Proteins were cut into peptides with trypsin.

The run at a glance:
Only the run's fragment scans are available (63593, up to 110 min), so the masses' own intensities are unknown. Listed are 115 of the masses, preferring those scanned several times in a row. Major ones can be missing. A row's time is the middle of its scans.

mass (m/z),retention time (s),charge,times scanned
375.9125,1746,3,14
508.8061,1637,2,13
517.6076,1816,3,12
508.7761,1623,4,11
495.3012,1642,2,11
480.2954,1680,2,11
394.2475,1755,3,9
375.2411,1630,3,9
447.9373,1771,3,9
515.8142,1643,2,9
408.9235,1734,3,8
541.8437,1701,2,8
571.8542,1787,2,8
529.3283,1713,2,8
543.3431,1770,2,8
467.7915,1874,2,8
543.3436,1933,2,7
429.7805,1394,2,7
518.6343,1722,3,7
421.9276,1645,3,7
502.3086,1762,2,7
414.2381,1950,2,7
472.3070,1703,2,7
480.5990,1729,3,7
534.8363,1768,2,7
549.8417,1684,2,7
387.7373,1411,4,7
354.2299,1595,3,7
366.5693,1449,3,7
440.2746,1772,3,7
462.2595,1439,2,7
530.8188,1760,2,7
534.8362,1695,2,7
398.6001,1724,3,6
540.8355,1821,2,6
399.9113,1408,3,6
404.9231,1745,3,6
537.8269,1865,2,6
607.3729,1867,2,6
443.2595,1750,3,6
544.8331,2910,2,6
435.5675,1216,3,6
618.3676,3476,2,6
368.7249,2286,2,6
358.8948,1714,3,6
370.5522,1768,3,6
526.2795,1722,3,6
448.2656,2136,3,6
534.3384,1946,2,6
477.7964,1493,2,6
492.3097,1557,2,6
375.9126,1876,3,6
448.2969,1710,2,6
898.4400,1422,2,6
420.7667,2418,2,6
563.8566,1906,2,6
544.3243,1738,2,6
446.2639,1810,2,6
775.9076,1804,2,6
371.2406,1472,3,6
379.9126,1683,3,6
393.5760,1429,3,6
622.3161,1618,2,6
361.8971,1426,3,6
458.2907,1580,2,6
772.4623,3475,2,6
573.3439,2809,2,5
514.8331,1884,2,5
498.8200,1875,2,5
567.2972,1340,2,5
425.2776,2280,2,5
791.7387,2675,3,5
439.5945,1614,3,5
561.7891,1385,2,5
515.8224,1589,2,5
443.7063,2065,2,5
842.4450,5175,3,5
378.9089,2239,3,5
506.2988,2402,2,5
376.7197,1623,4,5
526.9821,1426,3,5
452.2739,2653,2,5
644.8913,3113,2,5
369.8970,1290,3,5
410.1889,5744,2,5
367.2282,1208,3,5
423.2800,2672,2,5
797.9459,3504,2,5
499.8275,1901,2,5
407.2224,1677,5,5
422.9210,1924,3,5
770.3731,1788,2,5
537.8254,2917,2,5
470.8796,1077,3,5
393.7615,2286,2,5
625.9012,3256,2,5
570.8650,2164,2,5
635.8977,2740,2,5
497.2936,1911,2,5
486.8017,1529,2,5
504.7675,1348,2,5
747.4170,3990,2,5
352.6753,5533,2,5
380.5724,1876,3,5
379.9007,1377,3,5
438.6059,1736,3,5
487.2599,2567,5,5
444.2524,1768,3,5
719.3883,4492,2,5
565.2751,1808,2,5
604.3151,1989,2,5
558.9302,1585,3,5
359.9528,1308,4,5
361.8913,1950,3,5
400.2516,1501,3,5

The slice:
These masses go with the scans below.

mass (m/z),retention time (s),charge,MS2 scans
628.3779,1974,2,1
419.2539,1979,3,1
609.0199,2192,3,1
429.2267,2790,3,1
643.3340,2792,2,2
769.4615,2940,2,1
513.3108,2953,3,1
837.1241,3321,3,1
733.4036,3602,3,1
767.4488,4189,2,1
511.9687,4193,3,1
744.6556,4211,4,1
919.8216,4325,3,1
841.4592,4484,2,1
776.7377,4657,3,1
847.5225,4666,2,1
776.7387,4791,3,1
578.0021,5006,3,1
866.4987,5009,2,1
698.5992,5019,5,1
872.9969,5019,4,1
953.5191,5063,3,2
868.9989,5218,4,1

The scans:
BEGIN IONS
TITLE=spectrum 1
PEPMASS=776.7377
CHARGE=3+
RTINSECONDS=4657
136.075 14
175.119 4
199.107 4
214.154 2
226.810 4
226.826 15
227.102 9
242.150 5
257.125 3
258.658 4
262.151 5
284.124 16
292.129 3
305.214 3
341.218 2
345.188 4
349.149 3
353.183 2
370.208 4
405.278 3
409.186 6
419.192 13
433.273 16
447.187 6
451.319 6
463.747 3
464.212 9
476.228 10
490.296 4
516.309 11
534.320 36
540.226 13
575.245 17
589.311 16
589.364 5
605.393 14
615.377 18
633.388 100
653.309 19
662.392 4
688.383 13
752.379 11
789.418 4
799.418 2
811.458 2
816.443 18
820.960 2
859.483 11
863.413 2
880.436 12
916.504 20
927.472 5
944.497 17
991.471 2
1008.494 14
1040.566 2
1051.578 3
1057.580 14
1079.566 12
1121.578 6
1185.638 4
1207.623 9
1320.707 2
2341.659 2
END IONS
Potential peptides:
1) [TMTpro]-QTVPEGYQLQQVLMM[Oxidation]SR | 0.98
Matched peaks:
175.12 y1
262.15 y2
409.19 y3
540.23 y4
653.31 y5
752.38 y6
880.44 y7
1008.49 y8
1121.58 y9
433.27 b1
534.32 b2
633.39 b3
859.48 b5
916.50 b6
1079.57 b7
1207.62 b8
1320.71 b9
345.19 y3-CH4SO
476.23 y4-CH4SO
589.31 y5-CH4SO
688.38 y6-CH4SO
816.44 y7-CH4SO
863.41 y7-NH3
944.50 y8-CH4SO
991.47 y8-NH3
1057.58 y9-CH4SO
1185.64 y10-CH4SO
516.31 b2-H2O
615.38 b3-H2O
405.28 a1
605.39 a3
1051.58 a7
199.11 int. PE-CO
214.15 int. QL-CO
227.10 int. PE
242.15 int. QL
257.13 int. QQ
284.12 int. PEG
292.13 int. YQ
341.22 int. QVL
349.15 int. GYQ
370.21 int. QLQ
447.19 int. PEGY
575.25 int. PEGYQ
136.08 imm. Y
305.21 cleaved tag

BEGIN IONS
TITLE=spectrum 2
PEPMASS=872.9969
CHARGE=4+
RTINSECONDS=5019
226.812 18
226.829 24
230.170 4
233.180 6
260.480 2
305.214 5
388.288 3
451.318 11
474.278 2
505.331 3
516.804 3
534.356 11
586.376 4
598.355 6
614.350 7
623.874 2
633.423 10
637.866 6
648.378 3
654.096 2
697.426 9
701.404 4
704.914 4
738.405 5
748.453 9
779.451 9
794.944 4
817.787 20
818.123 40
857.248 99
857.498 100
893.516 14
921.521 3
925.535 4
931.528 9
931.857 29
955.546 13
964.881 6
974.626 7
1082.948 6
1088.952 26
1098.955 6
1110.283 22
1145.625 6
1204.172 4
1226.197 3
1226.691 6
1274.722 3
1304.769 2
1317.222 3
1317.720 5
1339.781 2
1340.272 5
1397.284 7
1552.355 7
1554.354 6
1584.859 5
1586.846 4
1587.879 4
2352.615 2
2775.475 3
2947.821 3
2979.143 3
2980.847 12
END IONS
Potential peptides:
1) [TMTpro]-SLLREEIEGSGILSK[TMTpro]DDIIDVM[Oxidation]K[TMTpro] | 0.90
Matched peaks:
451.32 y1
598.36 y2
697.43 y3
925.54 y5
505.33 b2
516.80 b6^2
1274.72 b8
637.87 b8^2
738.41 b11^2
794.94 b12^2
779.45 b16^3
1226.20 b17^2
817.79 b17^3
931.53 b20^3
534.36 y2-CH4SO
633.42 y3-CH4SO
748.45 y4-CH4SO
974.63 y6-CH4SO
305.21 cleaved tag
818.12 b17^3 isotope
931.86 b20^3 isotope
1226.69 b17^2 isotope

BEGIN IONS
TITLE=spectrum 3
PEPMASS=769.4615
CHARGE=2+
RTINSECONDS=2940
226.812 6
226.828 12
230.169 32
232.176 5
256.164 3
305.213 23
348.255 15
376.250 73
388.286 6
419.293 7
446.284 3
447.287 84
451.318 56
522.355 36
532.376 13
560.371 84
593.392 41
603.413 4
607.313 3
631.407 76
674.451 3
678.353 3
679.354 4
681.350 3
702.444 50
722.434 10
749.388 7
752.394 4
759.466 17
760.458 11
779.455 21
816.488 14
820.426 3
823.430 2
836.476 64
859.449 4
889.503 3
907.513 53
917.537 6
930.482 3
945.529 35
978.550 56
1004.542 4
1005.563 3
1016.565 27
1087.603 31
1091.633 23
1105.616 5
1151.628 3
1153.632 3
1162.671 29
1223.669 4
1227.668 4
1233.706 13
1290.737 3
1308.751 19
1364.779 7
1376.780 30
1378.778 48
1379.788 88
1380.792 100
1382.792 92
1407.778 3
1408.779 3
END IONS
Potential peptides:
1) [TMTpro]-AALAAGGEAAK[TMTpro] | 0.99
Matched peaks:
451.32 y1
522.36 y2
593.39 y3
722.43 y4
779.46 y5
836.48 y6
907.51 y7
978.55 y8
1091.63 y9
1162.67 y10
376.25 b1
447.29 b2
560.37 b3
631.41 b4
702.44 b5
759.47 b6
816.49 b7
945.53 b8
1016.57 b9
1087.60 b10
889.50 y7-H2O
348.26 a1
419.29 a2
532.38 a3
603.41 a4
674.45 a5
917.54 a8
760.46 precursor-H2O^2
256.16 int. ALA
305.21 cleaved tag

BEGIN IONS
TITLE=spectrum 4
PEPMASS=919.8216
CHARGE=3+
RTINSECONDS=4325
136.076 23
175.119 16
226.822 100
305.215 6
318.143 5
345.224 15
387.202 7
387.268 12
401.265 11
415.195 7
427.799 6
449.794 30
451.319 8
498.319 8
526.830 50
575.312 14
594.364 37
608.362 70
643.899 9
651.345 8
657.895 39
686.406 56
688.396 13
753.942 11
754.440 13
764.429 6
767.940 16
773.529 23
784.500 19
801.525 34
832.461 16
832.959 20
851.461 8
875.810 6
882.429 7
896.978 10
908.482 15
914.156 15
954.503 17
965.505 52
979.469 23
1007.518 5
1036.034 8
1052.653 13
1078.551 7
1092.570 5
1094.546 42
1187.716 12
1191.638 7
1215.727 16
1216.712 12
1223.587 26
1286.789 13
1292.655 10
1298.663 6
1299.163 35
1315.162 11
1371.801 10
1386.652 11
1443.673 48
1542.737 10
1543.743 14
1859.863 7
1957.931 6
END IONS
Potential peptides:
1) [TMTpro]-RLVGAPPGYVGYEEGGYLTEAVR | 0.99
Matched peaks:
175.12 y1
345.22 y3
575.31 y5
688.40 y6
851.46 y7
908.48 y8
965.51 y9
1094.55 y10
1223.59 y11
1386.65 y12
1443.67 y13
1542.74 y14
1859.86 y17
801.53 b5
401.27 b5^2
449.79 b6^2
498.32 b7^2
1052.65 b8
526.83 b8^2
608.36 b9^2
657.90 b10^2
1371.80 b11
686.41 b11^2
767.94 b12^2
832.46 b13^2
896.98 b14^2
784.50 b5-NH3
773.53 a5
318.14 int. PGY
415.20 int. PPGY
136.08 imm. Y
305.22 cleaved tag
832.96 b13^2 isotope
1543.74 y14 isotope

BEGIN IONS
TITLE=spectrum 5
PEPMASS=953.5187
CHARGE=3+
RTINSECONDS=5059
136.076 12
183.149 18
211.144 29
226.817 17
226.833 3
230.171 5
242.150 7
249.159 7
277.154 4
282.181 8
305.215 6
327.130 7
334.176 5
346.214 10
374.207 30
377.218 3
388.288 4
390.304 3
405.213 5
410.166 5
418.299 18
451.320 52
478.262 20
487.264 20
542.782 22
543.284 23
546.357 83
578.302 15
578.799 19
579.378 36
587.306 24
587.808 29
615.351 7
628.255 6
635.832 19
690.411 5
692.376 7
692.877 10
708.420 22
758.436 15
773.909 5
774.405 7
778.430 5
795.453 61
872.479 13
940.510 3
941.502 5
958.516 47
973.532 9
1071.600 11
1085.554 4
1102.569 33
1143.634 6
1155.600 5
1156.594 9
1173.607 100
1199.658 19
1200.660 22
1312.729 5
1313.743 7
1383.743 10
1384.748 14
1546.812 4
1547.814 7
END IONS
Potential peptides:
1) [TMTpro]-LQPDNTEAPLYIGALYSEQK[TMTpro] | 0.99
Matched peaks:
451.32 y1
579.38 y2
708.42 y3
795.45 y4
958.52 y5
1071.60 y6
1199.66 y8
418.30 b1
546.36 b2
758.44 b4
872.48 b5
973.53 b6
1102.57 b7
1173.61 b8
1383.74 b10
1546.81 b11
690.41 y3-H2O
778.43 y4-NH3
940.51 y5-H2O
1155.60 b8-H2O
390.30 a1
183.15 int. PL-CO
211.14 int. PL
242.15 int. IGA
249.16 int. LY-CO
277.15 int. LY
282.18 int. APL
327.13 int. PDN
334.18 int. YIG
374.21 int. PLY
405.21 int. YIGA
615.35 int. PLYIGA
628.26 int. PDNTEA
136.08 imm. Y
305.22 cleaved tag
1200.66 y8 isotope
1384.75 b10 isotope
1547.81 b11 isotope

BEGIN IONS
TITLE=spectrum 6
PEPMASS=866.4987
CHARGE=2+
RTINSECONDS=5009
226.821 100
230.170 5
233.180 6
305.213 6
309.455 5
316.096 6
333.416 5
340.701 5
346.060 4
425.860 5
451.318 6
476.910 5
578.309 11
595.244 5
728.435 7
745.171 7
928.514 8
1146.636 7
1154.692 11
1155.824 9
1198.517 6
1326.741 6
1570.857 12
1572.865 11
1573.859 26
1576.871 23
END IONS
Potential peptides:
1) [TMTpro]-TGDILAEAALGLQR | 0.90
Matched peaks:
728.44 y7
928.51 y9
1154.69 y11
1326.74 y13
578.31 b3
1146.64 b9
305.21 cleaved tag

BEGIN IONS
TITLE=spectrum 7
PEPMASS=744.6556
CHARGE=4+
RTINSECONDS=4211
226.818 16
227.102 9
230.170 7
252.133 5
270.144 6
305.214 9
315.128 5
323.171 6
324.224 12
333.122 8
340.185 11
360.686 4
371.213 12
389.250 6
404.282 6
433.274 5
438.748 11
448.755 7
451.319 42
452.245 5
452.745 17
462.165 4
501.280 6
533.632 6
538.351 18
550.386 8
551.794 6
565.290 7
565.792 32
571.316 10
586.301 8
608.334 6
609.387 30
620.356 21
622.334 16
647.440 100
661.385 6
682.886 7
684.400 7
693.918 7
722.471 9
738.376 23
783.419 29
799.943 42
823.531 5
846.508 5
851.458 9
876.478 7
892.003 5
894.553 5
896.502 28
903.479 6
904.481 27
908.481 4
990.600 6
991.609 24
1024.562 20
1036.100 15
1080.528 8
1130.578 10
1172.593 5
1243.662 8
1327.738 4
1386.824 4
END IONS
Potential peptides:
1) [TMTpro]-MGSTGIGN[Deamidated]GIAIPHGK[TMTpro]LEEDTLR | 0.85
Matched peaks:
389.25 y3
682.89 y9^2
501.28 y10^3
799.94 y11^2
533.63 y11^3
892.00 y13^2
738.38 b5
851.46 b6
908.48 b7
1080.53 b9
305.21 cleaved tag

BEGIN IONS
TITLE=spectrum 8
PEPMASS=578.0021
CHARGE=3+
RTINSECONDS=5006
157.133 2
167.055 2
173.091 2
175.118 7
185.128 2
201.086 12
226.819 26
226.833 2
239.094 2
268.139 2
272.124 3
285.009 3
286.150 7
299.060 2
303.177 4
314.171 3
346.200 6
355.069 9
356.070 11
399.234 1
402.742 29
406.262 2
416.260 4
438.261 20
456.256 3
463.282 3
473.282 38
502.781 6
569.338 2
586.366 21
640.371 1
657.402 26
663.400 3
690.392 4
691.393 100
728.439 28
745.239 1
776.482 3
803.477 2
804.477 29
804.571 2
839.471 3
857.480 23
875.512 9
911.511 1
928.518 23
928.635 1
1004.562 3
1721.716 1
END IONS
Potential peptides:
1) [TMTpro]-TGDILAEAALGLQR | 0.99
Matched peaks:
175.12 y1
303.18 y2
416.26 y3
473.28 y4
586.37 y5
657.40 y6
728.44 y7
857.48 y8
928.52 y9
406.26 b1
463.28 b2
691.39 b4
804.48 b5
875.51 b6
1004.56 b7
286.15 y2-NH3
399.23 y3-NH3
456.26 y4-NH3
569.34 y5-NH3
640.37 y6-NH3
839.47 y8-H2O
663.40 a4
776.48 a5
157.13 int. LA-CO
173.09 int. AE-CO
185.13 int. LA
201.09 int. AE
272.12 int. AEA
314.17 int. LAE

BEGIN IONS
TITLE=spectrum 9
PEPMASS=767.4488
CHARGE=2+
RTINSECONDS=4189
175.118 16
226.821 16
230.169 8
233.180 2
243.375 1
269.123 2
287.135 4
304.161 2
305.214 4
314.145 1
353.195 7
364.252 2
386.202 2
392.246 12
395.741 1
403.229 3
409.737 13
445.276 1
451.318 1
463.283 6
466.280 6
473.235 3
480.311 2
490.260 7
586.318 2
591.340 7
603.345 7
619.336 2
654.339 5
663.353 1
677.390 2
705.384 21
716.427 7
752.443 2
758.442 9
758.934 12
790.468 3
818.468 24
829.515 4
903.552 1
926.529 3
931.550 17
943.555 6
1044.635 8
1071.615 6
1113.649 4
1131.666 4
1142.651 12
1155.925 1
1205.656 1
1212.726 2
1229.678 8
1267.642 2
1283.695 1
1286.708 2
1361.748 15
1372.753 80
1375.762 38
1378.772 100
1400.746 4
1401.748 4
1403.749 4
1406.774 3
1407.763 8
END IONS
Potential peptides:
1) [TMTpro]-SAQNLILSVER | 0.99
Matched peaks:
175.12 y1
304.16 y2
403.23 y3
490.26 y4
603.35 y5
716.43 y6
829.52 y7
943.56 y8
1071.62 y9
1142.65 y10
392.25 b1
463.28 b2
591.34 b3
705.38 b4
818.47 b5
931.55 b6
1044.64 b7
1131.67 b8
287.14 y2-NH3
386.20 y3-NH3
473.24 y4-NH3
586.32 y5-NH3
926.53 y8-NH3
445.28 b2-H2O
1113.65 b8-H2O
1212.73 b9-H2O
364.25 a1
677.39 a4
790.47 a5
903.55 a6
758.44 precursor-H2O^2
758.93 precursor-NH3^2
314.15 int. AQN
305.21 cleaved tag

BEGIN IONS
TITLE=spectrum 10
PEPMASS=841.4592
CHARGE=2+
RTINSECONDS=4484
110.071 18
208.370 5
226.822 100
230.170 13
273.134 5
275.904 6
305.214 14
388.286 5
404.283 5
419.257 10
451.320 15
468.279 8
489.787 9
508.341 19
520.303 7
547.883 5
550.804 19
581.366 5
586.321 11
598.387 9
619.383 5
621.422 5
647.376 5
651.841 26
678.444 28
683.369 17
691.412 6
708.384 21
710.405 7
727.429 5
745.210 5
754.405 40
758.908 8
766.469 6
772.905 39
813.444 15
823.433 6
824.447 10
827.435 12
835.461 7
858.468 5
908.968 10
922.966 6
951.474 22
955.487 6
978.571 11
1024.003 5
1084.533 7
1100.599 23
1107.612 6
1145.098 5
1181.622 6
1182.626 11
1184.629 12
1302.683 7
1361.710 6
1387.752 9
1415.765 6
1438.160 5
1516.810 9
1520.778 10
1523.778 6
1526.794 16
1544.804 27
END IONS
Potential peptides:
1) [TMTpro]-YLENMEFK[TMTpro] | 0.90
Matched peaks:
451.32 y1
598.39 y2
727.43 y3
858.47 y4
468.28 b1
581.37 b2
710.41 b3
824.45 b4
955.49 b5
1084.53 b6
305.21 cleaved tag

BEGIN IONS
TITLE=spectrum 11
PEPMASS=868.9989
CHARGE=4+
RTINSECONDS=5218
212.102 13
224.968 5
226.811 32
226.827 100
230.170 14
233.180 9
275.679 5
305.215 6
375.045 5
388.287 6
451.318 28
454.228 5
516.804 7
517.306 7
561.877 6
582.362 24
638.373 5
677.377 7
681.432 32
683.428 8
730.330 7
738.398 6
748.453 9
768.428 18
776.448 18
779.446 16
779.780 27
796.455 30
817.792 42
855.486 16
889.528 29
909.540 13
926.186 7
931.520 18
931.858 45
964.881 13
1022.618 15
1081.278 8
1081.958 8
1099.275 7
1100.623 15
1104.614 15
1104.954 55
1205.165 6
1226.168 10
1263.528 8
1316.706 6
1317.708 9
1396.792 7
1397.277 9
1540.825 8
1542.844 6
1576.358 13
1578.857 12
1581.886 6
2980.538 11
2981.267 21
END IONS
Against scan 2, this peptide measures about 15.99 Da lighter. Shared peaks include scan 2's b6^2, b11^2, b16^3, b17^3, b20^3 and y1. Shifted by that mass: that scan's y2 to 582.36, y3 to 681.43, y5 to 909.54.
Potential peptides:
1) [TMTpro]-SLLREEIEGSGILSK[TMTpro]DDIIDVMK[TMTpro] | 0.90
Matched peaks:
451.32 y1
582.36 y2
681.43 y3
796.46 y4
909.54 y5
1022.62 y6
516.80 b6^2
738.40 b11^2
779.45 b16^3
1226.17 b17^2
817.79 b17^3
855.49 b18^3
1396.79 b20^2
931.52 b20^3
748.45 int. LSK[TMTpro]D
776.45 int. K[TMTpro]DDI
305.22 cleaved tag
517.31 b6^2 isotope
779.78 b16^3 isotope
931.86 b20^3 isotope

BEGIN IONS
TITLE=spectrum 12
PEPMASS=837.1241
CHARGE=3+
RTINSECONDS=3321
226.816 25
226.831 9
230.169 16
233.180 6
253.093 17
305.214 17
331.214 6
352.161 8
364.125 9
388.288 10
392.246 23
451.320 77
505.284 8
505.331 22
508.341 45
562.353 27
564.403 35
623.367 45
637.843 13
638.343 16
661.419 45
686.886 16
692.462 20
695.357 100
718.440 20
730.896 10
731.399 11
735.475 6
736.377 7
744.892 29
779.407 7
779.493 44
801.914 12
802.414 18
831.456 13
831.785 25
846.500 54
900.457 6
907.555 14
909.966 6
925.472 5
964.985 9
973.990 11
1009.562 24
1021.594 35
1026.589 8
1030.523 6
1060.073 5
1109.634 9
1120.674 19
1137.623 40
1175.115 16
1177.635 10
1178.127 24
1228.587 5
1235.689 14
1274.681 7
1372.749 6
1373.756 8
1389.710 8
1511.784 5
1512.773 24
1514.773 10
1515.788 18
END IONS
Potential peptides:
1) [TMTpro]-SIGVGQYQHDVNQSQLK[TMTpro] | 0.99
Matched peaks:
451.32 y1
564.40 y2
692.46 y3
779.49 y4
907.56 y5
1021.59 y6
1120.67 y7
1235.69 y8
1372.75 y9
392.25 b1
505.33 b2
562.35 b3
661.42 b4
718.44 b5
846.50 b6
1009.56 b7
1137.62 b8
1274.68 b9
637.84 b9^2
1389.71 b10
695.36 b10^2
744.89 b11^2
801.91 b12^2
736.38 b11-NH3^2
900.46 b14-H2O^2
1109.63 a8
831.46 precursor-NH3^3
253.09 int. HD
352.16 int. HDV
305.21 cleaved tag
638.34 b9^2 isotope
802.41 b12^2 isotope
831.79 precursor-NH3^3 isotope
1373.76 y9 isotope

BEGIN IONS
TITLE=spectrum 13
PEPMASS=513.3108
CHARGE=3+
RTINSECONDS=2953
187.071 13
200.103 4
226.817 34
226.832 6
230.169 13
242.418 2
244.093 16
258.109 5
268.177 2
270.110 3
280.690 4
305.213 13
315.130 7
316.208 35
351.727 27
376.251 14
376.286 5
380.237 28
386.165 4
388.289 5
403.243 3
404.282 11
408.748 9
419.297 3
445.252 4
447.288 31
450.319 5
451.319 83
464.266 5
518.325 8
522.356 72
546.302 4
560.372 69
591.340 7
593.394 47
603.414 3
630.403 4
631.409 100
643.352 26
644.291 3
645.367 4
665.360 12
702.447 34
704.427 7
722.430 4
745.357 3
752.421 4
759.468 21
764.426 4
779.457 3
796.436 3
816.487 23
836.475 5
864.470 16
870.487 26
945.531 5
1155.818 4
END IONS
Same neutral mass as scan 3, in a different charge state and at about the same time. Shared peaks include that scan's b7, b8, y1, y2, y3, y4, y5 and y6.
Potential peptides:
1) [TMTpro]-AALAAGGEAAK[TMTpro] | 0.99
Matched peaks:
451.32 y1
522.36 y2
593.39 y3
722.43 y4
779.46 y5
836.48 y6
376.25 b1
447.29 b2
560.37 b3
631.41 b4
702.45 b5
759.47 b6
816.49 b7
945.53 b8
704.43 y4-H2O
445.25 y7-H2O^2
419.30 a2
603.41 a4
187.07 int. GE
200.10 int. AAG
244.09 int. GGE
258.11 int. GEA
315.13 int. AGGE
305.21 cleaved tag

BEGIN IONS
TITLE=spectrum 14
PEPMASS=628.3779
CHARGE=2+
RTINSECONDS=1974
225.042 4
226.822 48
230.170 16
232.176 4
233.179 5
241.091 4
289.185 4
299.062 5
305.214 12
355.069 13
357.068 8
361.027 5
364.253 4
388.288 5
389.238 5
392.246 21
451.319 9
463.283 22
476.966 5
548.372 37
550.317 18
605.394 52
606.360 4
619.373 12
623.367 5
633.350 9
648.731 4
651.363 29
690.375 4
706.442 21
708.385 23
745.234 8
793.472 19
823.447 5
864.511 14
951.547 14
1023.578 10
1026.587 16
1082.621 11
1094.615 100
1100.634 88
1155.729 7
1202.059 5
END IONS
Potential peptides:
1) [TMTpro]-SASTGPK[TMTpro] | 0.99
Matched peaks:
451.32 y1
548.37 y2
605.39 y3
706.44 y4
793.47 y5
864.51 y6
392.25 b1
463.28 b2
550.32 b3
651.36 b4
708.39 b5
633.35 b4-H2O
690.38 b5-H2O
364.25 a1
623.37 a4
619.37 precursor-H2O^2
305.21 cleaved tag

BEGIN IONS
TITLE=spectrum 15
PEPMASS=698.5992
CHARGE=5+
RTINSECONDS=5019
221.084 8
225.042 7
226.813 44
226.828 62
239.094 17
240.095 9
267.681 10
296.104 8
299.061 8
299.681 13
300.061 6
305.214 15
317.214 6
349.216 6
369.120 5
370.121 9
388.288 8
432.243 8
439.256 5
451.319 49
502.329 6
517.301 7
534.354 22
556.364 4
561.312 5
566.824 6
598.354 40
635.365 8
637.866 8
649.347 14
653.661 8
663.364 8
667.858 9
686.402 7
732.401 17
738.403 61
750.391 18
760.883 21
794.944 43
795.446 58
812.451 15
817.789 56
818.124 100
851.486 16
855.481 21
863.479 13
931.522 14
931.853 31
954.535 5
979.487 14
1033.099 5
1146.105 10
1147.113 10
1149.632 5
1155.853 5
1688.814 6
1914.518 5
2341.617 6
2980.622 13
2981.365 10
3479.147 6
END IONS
Same neutral mass as scan 2, in a different charge state and at about the same time. The peaks in common include that scan's b8^2, b11^2, b12^2, b17^3, b20^3, y1 and y2.
Potential peptides:
1) [TMTpro]-SLLREEIEGSGILSK[TMTpro]DDIIDVM[Oxidation]K[TMTpro] | 0.90
Matched peaks:
451.32 y1
598.35 y2
299.68 y2^2
349.22 y3^2
812.45 y4
637.87 b8^2
738.40 b11^2
794.94 b12^2
851.49 b13^2
817.79 b17^3
855.48 b18^3
931.52 b20^3
534.35 y2-CH4SO
267.68 y2-CH4SO^2
317.21 y3-CH4SO^2
635.37 int. SK[TMTpro]D
663.36 int. K[TMTpro]DD
750.39 int. SK[TMTpro]DD
305.21 cleaved tag
795.45 b12^2 isotope
818.12 b17^3 isotope
931.85 b20^3 isotope

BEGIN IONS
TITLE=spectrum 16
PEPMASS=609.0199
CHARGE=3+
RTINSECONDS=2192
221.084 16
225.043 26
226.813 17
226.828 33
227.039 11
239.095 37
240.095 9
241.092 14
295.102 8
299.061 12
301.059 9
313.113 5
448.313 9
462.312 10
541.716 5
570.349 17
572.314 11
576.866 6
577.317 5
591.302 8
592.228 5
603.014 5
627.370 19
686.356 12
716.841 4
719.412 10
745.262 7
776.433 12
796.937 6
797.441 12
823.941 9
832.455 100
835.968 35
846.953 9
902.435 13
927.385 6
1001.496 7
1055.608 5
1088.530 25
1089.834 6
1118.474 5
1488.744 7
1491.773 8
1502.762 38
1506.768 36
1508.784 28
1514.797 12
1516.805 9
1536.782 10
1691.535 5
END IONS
Potential peptides:
1) [TMTpro]-K[TMTpro]SVSENPSNVR | 0.99
Matched peaks:
572.31 y5
686.36 y6
902.44 y8
1001.50 y9
1088.53 y10
462.31 b3^2
570.35 b5^2
627.37 b6^2
719.41 b8^2
776.43 b9^2
603.01 precursor-H2O^3

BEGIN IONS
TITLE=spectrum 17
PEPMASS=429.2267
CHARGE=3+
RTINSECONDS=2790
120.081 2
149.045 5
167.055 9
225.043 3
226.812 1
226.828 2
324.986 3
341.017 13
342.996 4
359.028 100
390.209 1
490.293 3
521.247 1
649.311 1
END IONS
Potential peptides:
1) [TMTpro]-ANFGAMQSR | 0.90
Matched peaks:
390.21 y3
521.25 y4
649.31 y6
490.29 b2
120.08 imm. F

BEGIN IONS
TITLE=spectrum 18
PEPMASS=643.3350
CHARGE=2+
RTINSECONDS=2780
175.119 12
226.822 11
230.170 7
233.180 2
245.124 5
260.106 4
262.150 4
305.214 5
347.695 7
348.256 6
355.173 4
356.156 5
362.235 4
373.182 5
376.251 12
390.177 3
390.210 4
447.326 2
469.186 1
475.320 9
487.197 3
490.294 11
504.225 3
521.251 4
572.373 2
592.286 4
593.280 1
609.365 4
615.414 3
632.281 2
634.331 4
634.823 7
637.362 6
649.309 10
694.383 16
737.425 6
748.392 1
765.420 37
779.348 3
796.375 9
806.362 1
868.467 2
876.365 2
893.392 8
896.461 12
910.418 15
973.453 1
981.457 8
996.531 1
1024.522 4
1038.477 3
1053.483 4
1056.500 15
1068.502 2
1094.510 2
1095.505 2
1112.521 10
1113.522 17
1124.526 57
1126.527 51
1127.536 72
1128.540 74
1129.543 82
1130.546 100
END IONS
Same neutral mass as scan 17, in a different charge state and at about the same time. Shared peaks include that scan's b2, y3, y4 and y6.
Potential peptides:
1) [TMTpro]-ANFGAMQSR | 0.99
Matched peaks:
175.12 y1
262.15 y2
390.21 y3
521.25 y4
592.29 y5
649.31 y6
796.38 y7
910.42 y8
376.25 b1
490.29 b2
637.36 b3
694.38 b4
765.42 b5
896.46 b6
1024.52 b7
245.12 y2-NH3
373.18 y3-NH3
504.23 y4-NH3
632.28 y6-NH3
779.35 y7-NH3
390.18 y7-NH3^2
893.39 y8-NH3
748.39 b5-NH3
348.26 a1
609.37 a3
737.43 a5
868.47 a6
996.53 a7
634.33 precursor-H2O^2
634.82 precursor-NH3^2
260.11 int. GAM
305.21 cleaved tag

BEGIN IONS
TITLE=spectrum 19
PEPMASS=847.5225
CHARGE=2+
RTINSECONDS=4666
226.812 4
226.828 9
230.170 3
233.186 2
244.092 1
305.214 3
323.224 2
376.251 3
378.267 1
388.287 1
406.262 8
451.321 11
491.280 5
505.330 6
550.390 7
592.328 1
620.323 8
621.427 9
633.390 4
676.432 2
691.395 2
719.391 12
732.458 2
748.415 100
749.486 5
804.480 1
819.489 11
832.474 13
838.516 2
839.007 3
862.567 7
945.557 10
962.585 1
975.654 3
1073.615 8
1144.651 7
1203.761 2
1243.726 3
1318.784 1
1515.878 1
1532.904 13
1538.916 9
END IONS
Potential peptides:
1) [TMTpro]-ADEVLLQAVK[TMTpro] | 0.99
Matched peaks:
451.32 y1
550.39 y2
621.43 y3
749.49 y4
862.57 y5
975.65 y6
1203.76 y8
1318.78 y9
376.25 b1
491.28 b2
620.32 b3
719.39 b4
832.47 b5
945.56 b6
1073.62 b7
1144.65 b8
1243.73 b9
732.46 y4-NH3
592.33 a3
691.40 a4
804.48 a5
838.52 precursor-H2O^2
839.01 precursor-NH3^2
305.21 cleaved tag

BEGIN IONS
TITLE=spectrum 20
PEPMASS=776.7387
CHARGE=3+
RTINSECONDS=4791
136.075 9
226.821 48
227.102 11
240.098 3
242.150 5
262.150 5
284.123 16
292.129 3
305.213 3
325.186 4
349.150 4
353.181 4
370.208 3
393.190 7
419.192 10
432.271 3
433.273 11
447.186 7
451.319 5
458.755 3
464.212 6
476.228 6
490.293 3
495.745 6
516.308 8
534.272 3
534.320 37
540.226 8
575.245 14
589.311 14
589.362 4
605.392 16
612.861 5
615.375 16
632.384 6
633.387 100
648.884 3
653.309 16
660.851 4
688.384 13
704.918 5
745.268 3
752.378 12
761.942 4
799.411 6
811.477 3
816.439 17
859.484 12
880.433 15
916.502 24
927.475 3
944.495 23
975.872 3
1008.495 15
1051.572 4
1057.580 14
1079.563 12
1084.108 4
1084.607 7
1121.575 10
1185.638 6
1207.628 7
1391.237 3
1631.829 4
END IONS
Same precursor as scan 1, but 2 min later. A modification may sit on another residue here, which would move the fragments between the two sites. Recurring here: that scan's b8, y2, y4, y5, y6, y7, y8 and y9.
Potential peptides:
1) [TMTpro]-QTVPEGYQLQQVLM[Oxidation]MSR | 0.95
2) [TMTpro]-QTVPEGYQLQQVLMM[Oxidation]SR | 0.05
Same sequence; the site is what is uncertain.
Matched peaks (best match):
262.15 y2
393.19 y3
540.23 y4
653.31 y5
752.38 y6
880.43 y7
1008.50 y8
1121.58 y9
433.27 b1
534.32 b2
633.39 b3
859.48 b5
916.50 b6
1079.56 b7
1207.63 b8
476.23 y4-CH4SO
589.31 y5-CH4SO
688.38 y6-CH4SO
816.44 y7-CH4SO
944.50 y8-CH4SO
495.75 y8-H2O^2
1057.58 y9-CH4SO
1185.64 y10-CH4SO
516.31 b2-H2O
615.38 b3-H2O
605.39 a3
1051.57 a7
227.10 int. PE
242.15 int. QL
284.12 int. PEG
292.13 int. YQ
349.15 int. GYQ
370.21 int. QLQ
447.19 int. PEGY
575.25 int. PEGYQ
136.08 imm. Y
305.21 cleaved tag

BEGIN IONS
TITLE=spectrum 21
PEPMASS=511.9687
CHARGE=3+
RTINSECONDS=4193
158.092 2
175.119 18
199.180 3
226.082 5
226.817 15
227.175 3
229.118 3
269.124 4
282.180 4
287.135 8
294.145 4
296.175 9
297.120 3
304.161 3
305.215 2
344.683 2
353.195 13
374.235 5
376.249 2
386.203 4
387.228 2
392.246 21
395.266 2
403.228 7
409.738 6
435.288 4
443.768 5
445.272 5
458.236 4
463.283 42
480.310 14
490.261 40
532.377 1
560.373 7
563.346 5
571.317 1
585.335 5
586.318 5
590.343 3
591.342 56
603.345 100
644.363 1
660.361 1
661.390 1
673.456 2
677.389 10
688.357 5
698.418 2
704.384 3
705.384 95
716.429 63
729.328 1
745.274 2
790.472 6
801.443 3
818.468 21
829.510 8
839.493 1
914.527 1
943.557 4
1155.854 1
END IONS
The same neutral mass as scan 9, at another charge and at about the same time. The peaks in common include that scan's y1, y2, y3, y4, y5, y6, y7 and y8.
Potential peptides:
1) [TMTpro]-SAQNLILSVER | 0.99
Matched peaks:
175.12 y1
304.16 y2
403.23 y3
490.26 y4
603.35 y5
716.43 y6
829.51 y7
943.56 y8
392.25 b1
463.28 b2
591.34 b3
705.38 b4
818.47 b5
158.09 y1-NH3
287.14 y2-NH3
386.20 y3-NH3
585.34 y5-H2O
586.32 y5-NH3
698.42 y6-H2O
445.27 b2-H2O
688.36 b4-NH3
801.44 b5-NH3
914.53 b6-NH3
435.29 a2
563.35 a3
677.39 a4
790.47 a5
199.18 int. LI-CO
227.18 int. LI
229.12 int. VE
305.22 cleaved tag

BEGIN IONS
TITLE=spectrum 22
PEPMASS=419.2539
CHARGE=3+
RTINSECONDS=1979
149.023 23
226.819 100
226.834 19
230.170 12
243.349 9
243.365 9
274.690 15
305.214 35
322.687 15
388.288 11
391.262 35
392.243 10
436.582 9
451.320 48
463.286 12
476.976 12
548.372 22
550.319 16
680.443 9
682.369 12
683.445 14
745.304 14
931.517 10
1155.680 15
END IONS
The same neutral mass as scan 14, at another charge and at about the same time. The peaks in common include scan 14's b1, b2, b3, y1 and y2.
Potential peptides:
1) [TMTpro]-SASTGPK[TMTpro] | 0.98
Matched peaks:
451.32 y1
548.37 y2
274.69 y2^2
392.24 b1
463.29 b2
550.32 b3
305.21 cleaved tag

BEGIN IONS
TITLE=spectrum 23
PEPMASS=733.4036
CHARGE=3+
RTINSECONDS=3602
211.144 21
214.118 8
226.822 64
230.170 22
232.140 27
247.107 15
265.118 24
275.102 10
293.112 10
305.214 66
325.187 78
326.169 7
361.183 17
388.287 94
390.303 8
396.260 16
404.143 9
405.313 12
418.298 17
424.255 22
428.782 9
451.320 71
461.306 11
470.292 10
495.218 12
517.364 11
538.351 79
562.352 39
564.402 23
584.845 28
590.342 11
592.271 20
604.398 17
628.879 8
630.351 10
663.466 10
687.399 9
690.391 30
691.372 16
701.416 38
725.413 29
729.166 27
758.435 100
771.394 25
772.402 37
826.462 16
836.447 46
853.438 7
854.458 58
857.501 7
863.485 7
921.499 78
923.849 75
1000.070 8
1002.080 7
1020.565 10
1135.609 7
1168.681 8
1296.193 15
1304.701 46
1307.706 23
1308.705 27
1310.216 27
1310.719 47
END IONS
Potential peptides:
1) EYEK[TMTpro]PLNVYGYSK[TMTpro] | 0.99
Matched peaks:
451.32 y1
538.35 y2
701.42 y3
758.44 y4
921.50 y5
1020.57 y6
690.39 y12^3
293.11 b2
854.46 b4
275.10 b2-H2O
404.14 b3-H2O
836.45 b4-H2O
630.35 b8-H2O^2
265.12 a2
826.46 a4
325.19 int. PLN
424.26 int. PLNV
725.41 int. YEK[TMTpro]
305.21 cleaved tag

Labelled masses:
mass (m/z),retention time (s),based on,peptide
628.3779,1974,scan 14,[TMTpro]-SASTGPK[TMTpro]
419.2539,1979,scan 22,[TMTpro]-SASTGPK[TMTpro]
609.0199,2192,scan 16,[TMTpro]-K[TMTpro]SVSENPSNVR
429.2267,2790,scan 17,[TMTpro]-ANFGAMQSR
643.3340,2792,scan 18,[TMTpro]-ANFGAMQSR
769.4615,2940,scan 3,[TMTpro]-AALAAGGEAAK[TMTpro]
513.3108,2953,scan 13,[TMTpro]-AALAAGGEAAK[TMTpro]
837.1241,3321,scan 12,[TMTpro]-SIGVGQYQHDVNQSQLK[TMTpro]
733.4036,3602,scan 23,EYEK[TMTpro]PLNVYGYSK[TMTpro]
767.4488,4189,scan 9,[TMTpro]-SAQNLILSVER
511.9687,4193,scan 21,[TMTpro]-SAQNLILSVER
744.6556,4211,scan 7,[TMTpro]-MGSTGIGN[Deamidated]GIAIPHGK[TMTpro]LEEDTLR
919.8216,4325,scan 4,[TMTpro]-RLVGAPPGYVGYEEGGYLTEAVR
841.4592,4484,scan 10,[TMTpro]-YLENMEFK[TMTpro]
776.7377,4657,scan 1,[TMTpro]-QTVPEGYQLQQVLMM[Oxidation]SR
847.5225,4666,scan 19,[TMTpro]-ADEVLLQAVK[TMTpro]
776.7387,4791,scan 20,[TMTpro]-QTVPEGYQLQQVLM[Oxidation]MSR (site uncertain)
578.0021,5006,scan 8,[TMTpro]-TGDILAEAALGLQR
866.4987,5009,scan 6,[TMTpro]-TGDILAEAALGLQR
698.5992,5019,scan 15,[TMTpro]-SLLREEIEGSGILSK[TMTpro]DDIIDVM[Oxidation]K[TMTpro]
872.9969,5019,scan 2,[TMTpro]-SLLREEIEGSGILSK[TMTpro]DDIIDVM[Oxidation]K[TMTpro]
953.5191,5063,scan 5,[TMTpro]-LQPDNTEAPLYIGALYSEQK[TMTpro]
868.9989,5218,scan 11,[TMTpro]-SLLREEIEGSGILSK[TMTpro]DDIIDVMK[TMTpro]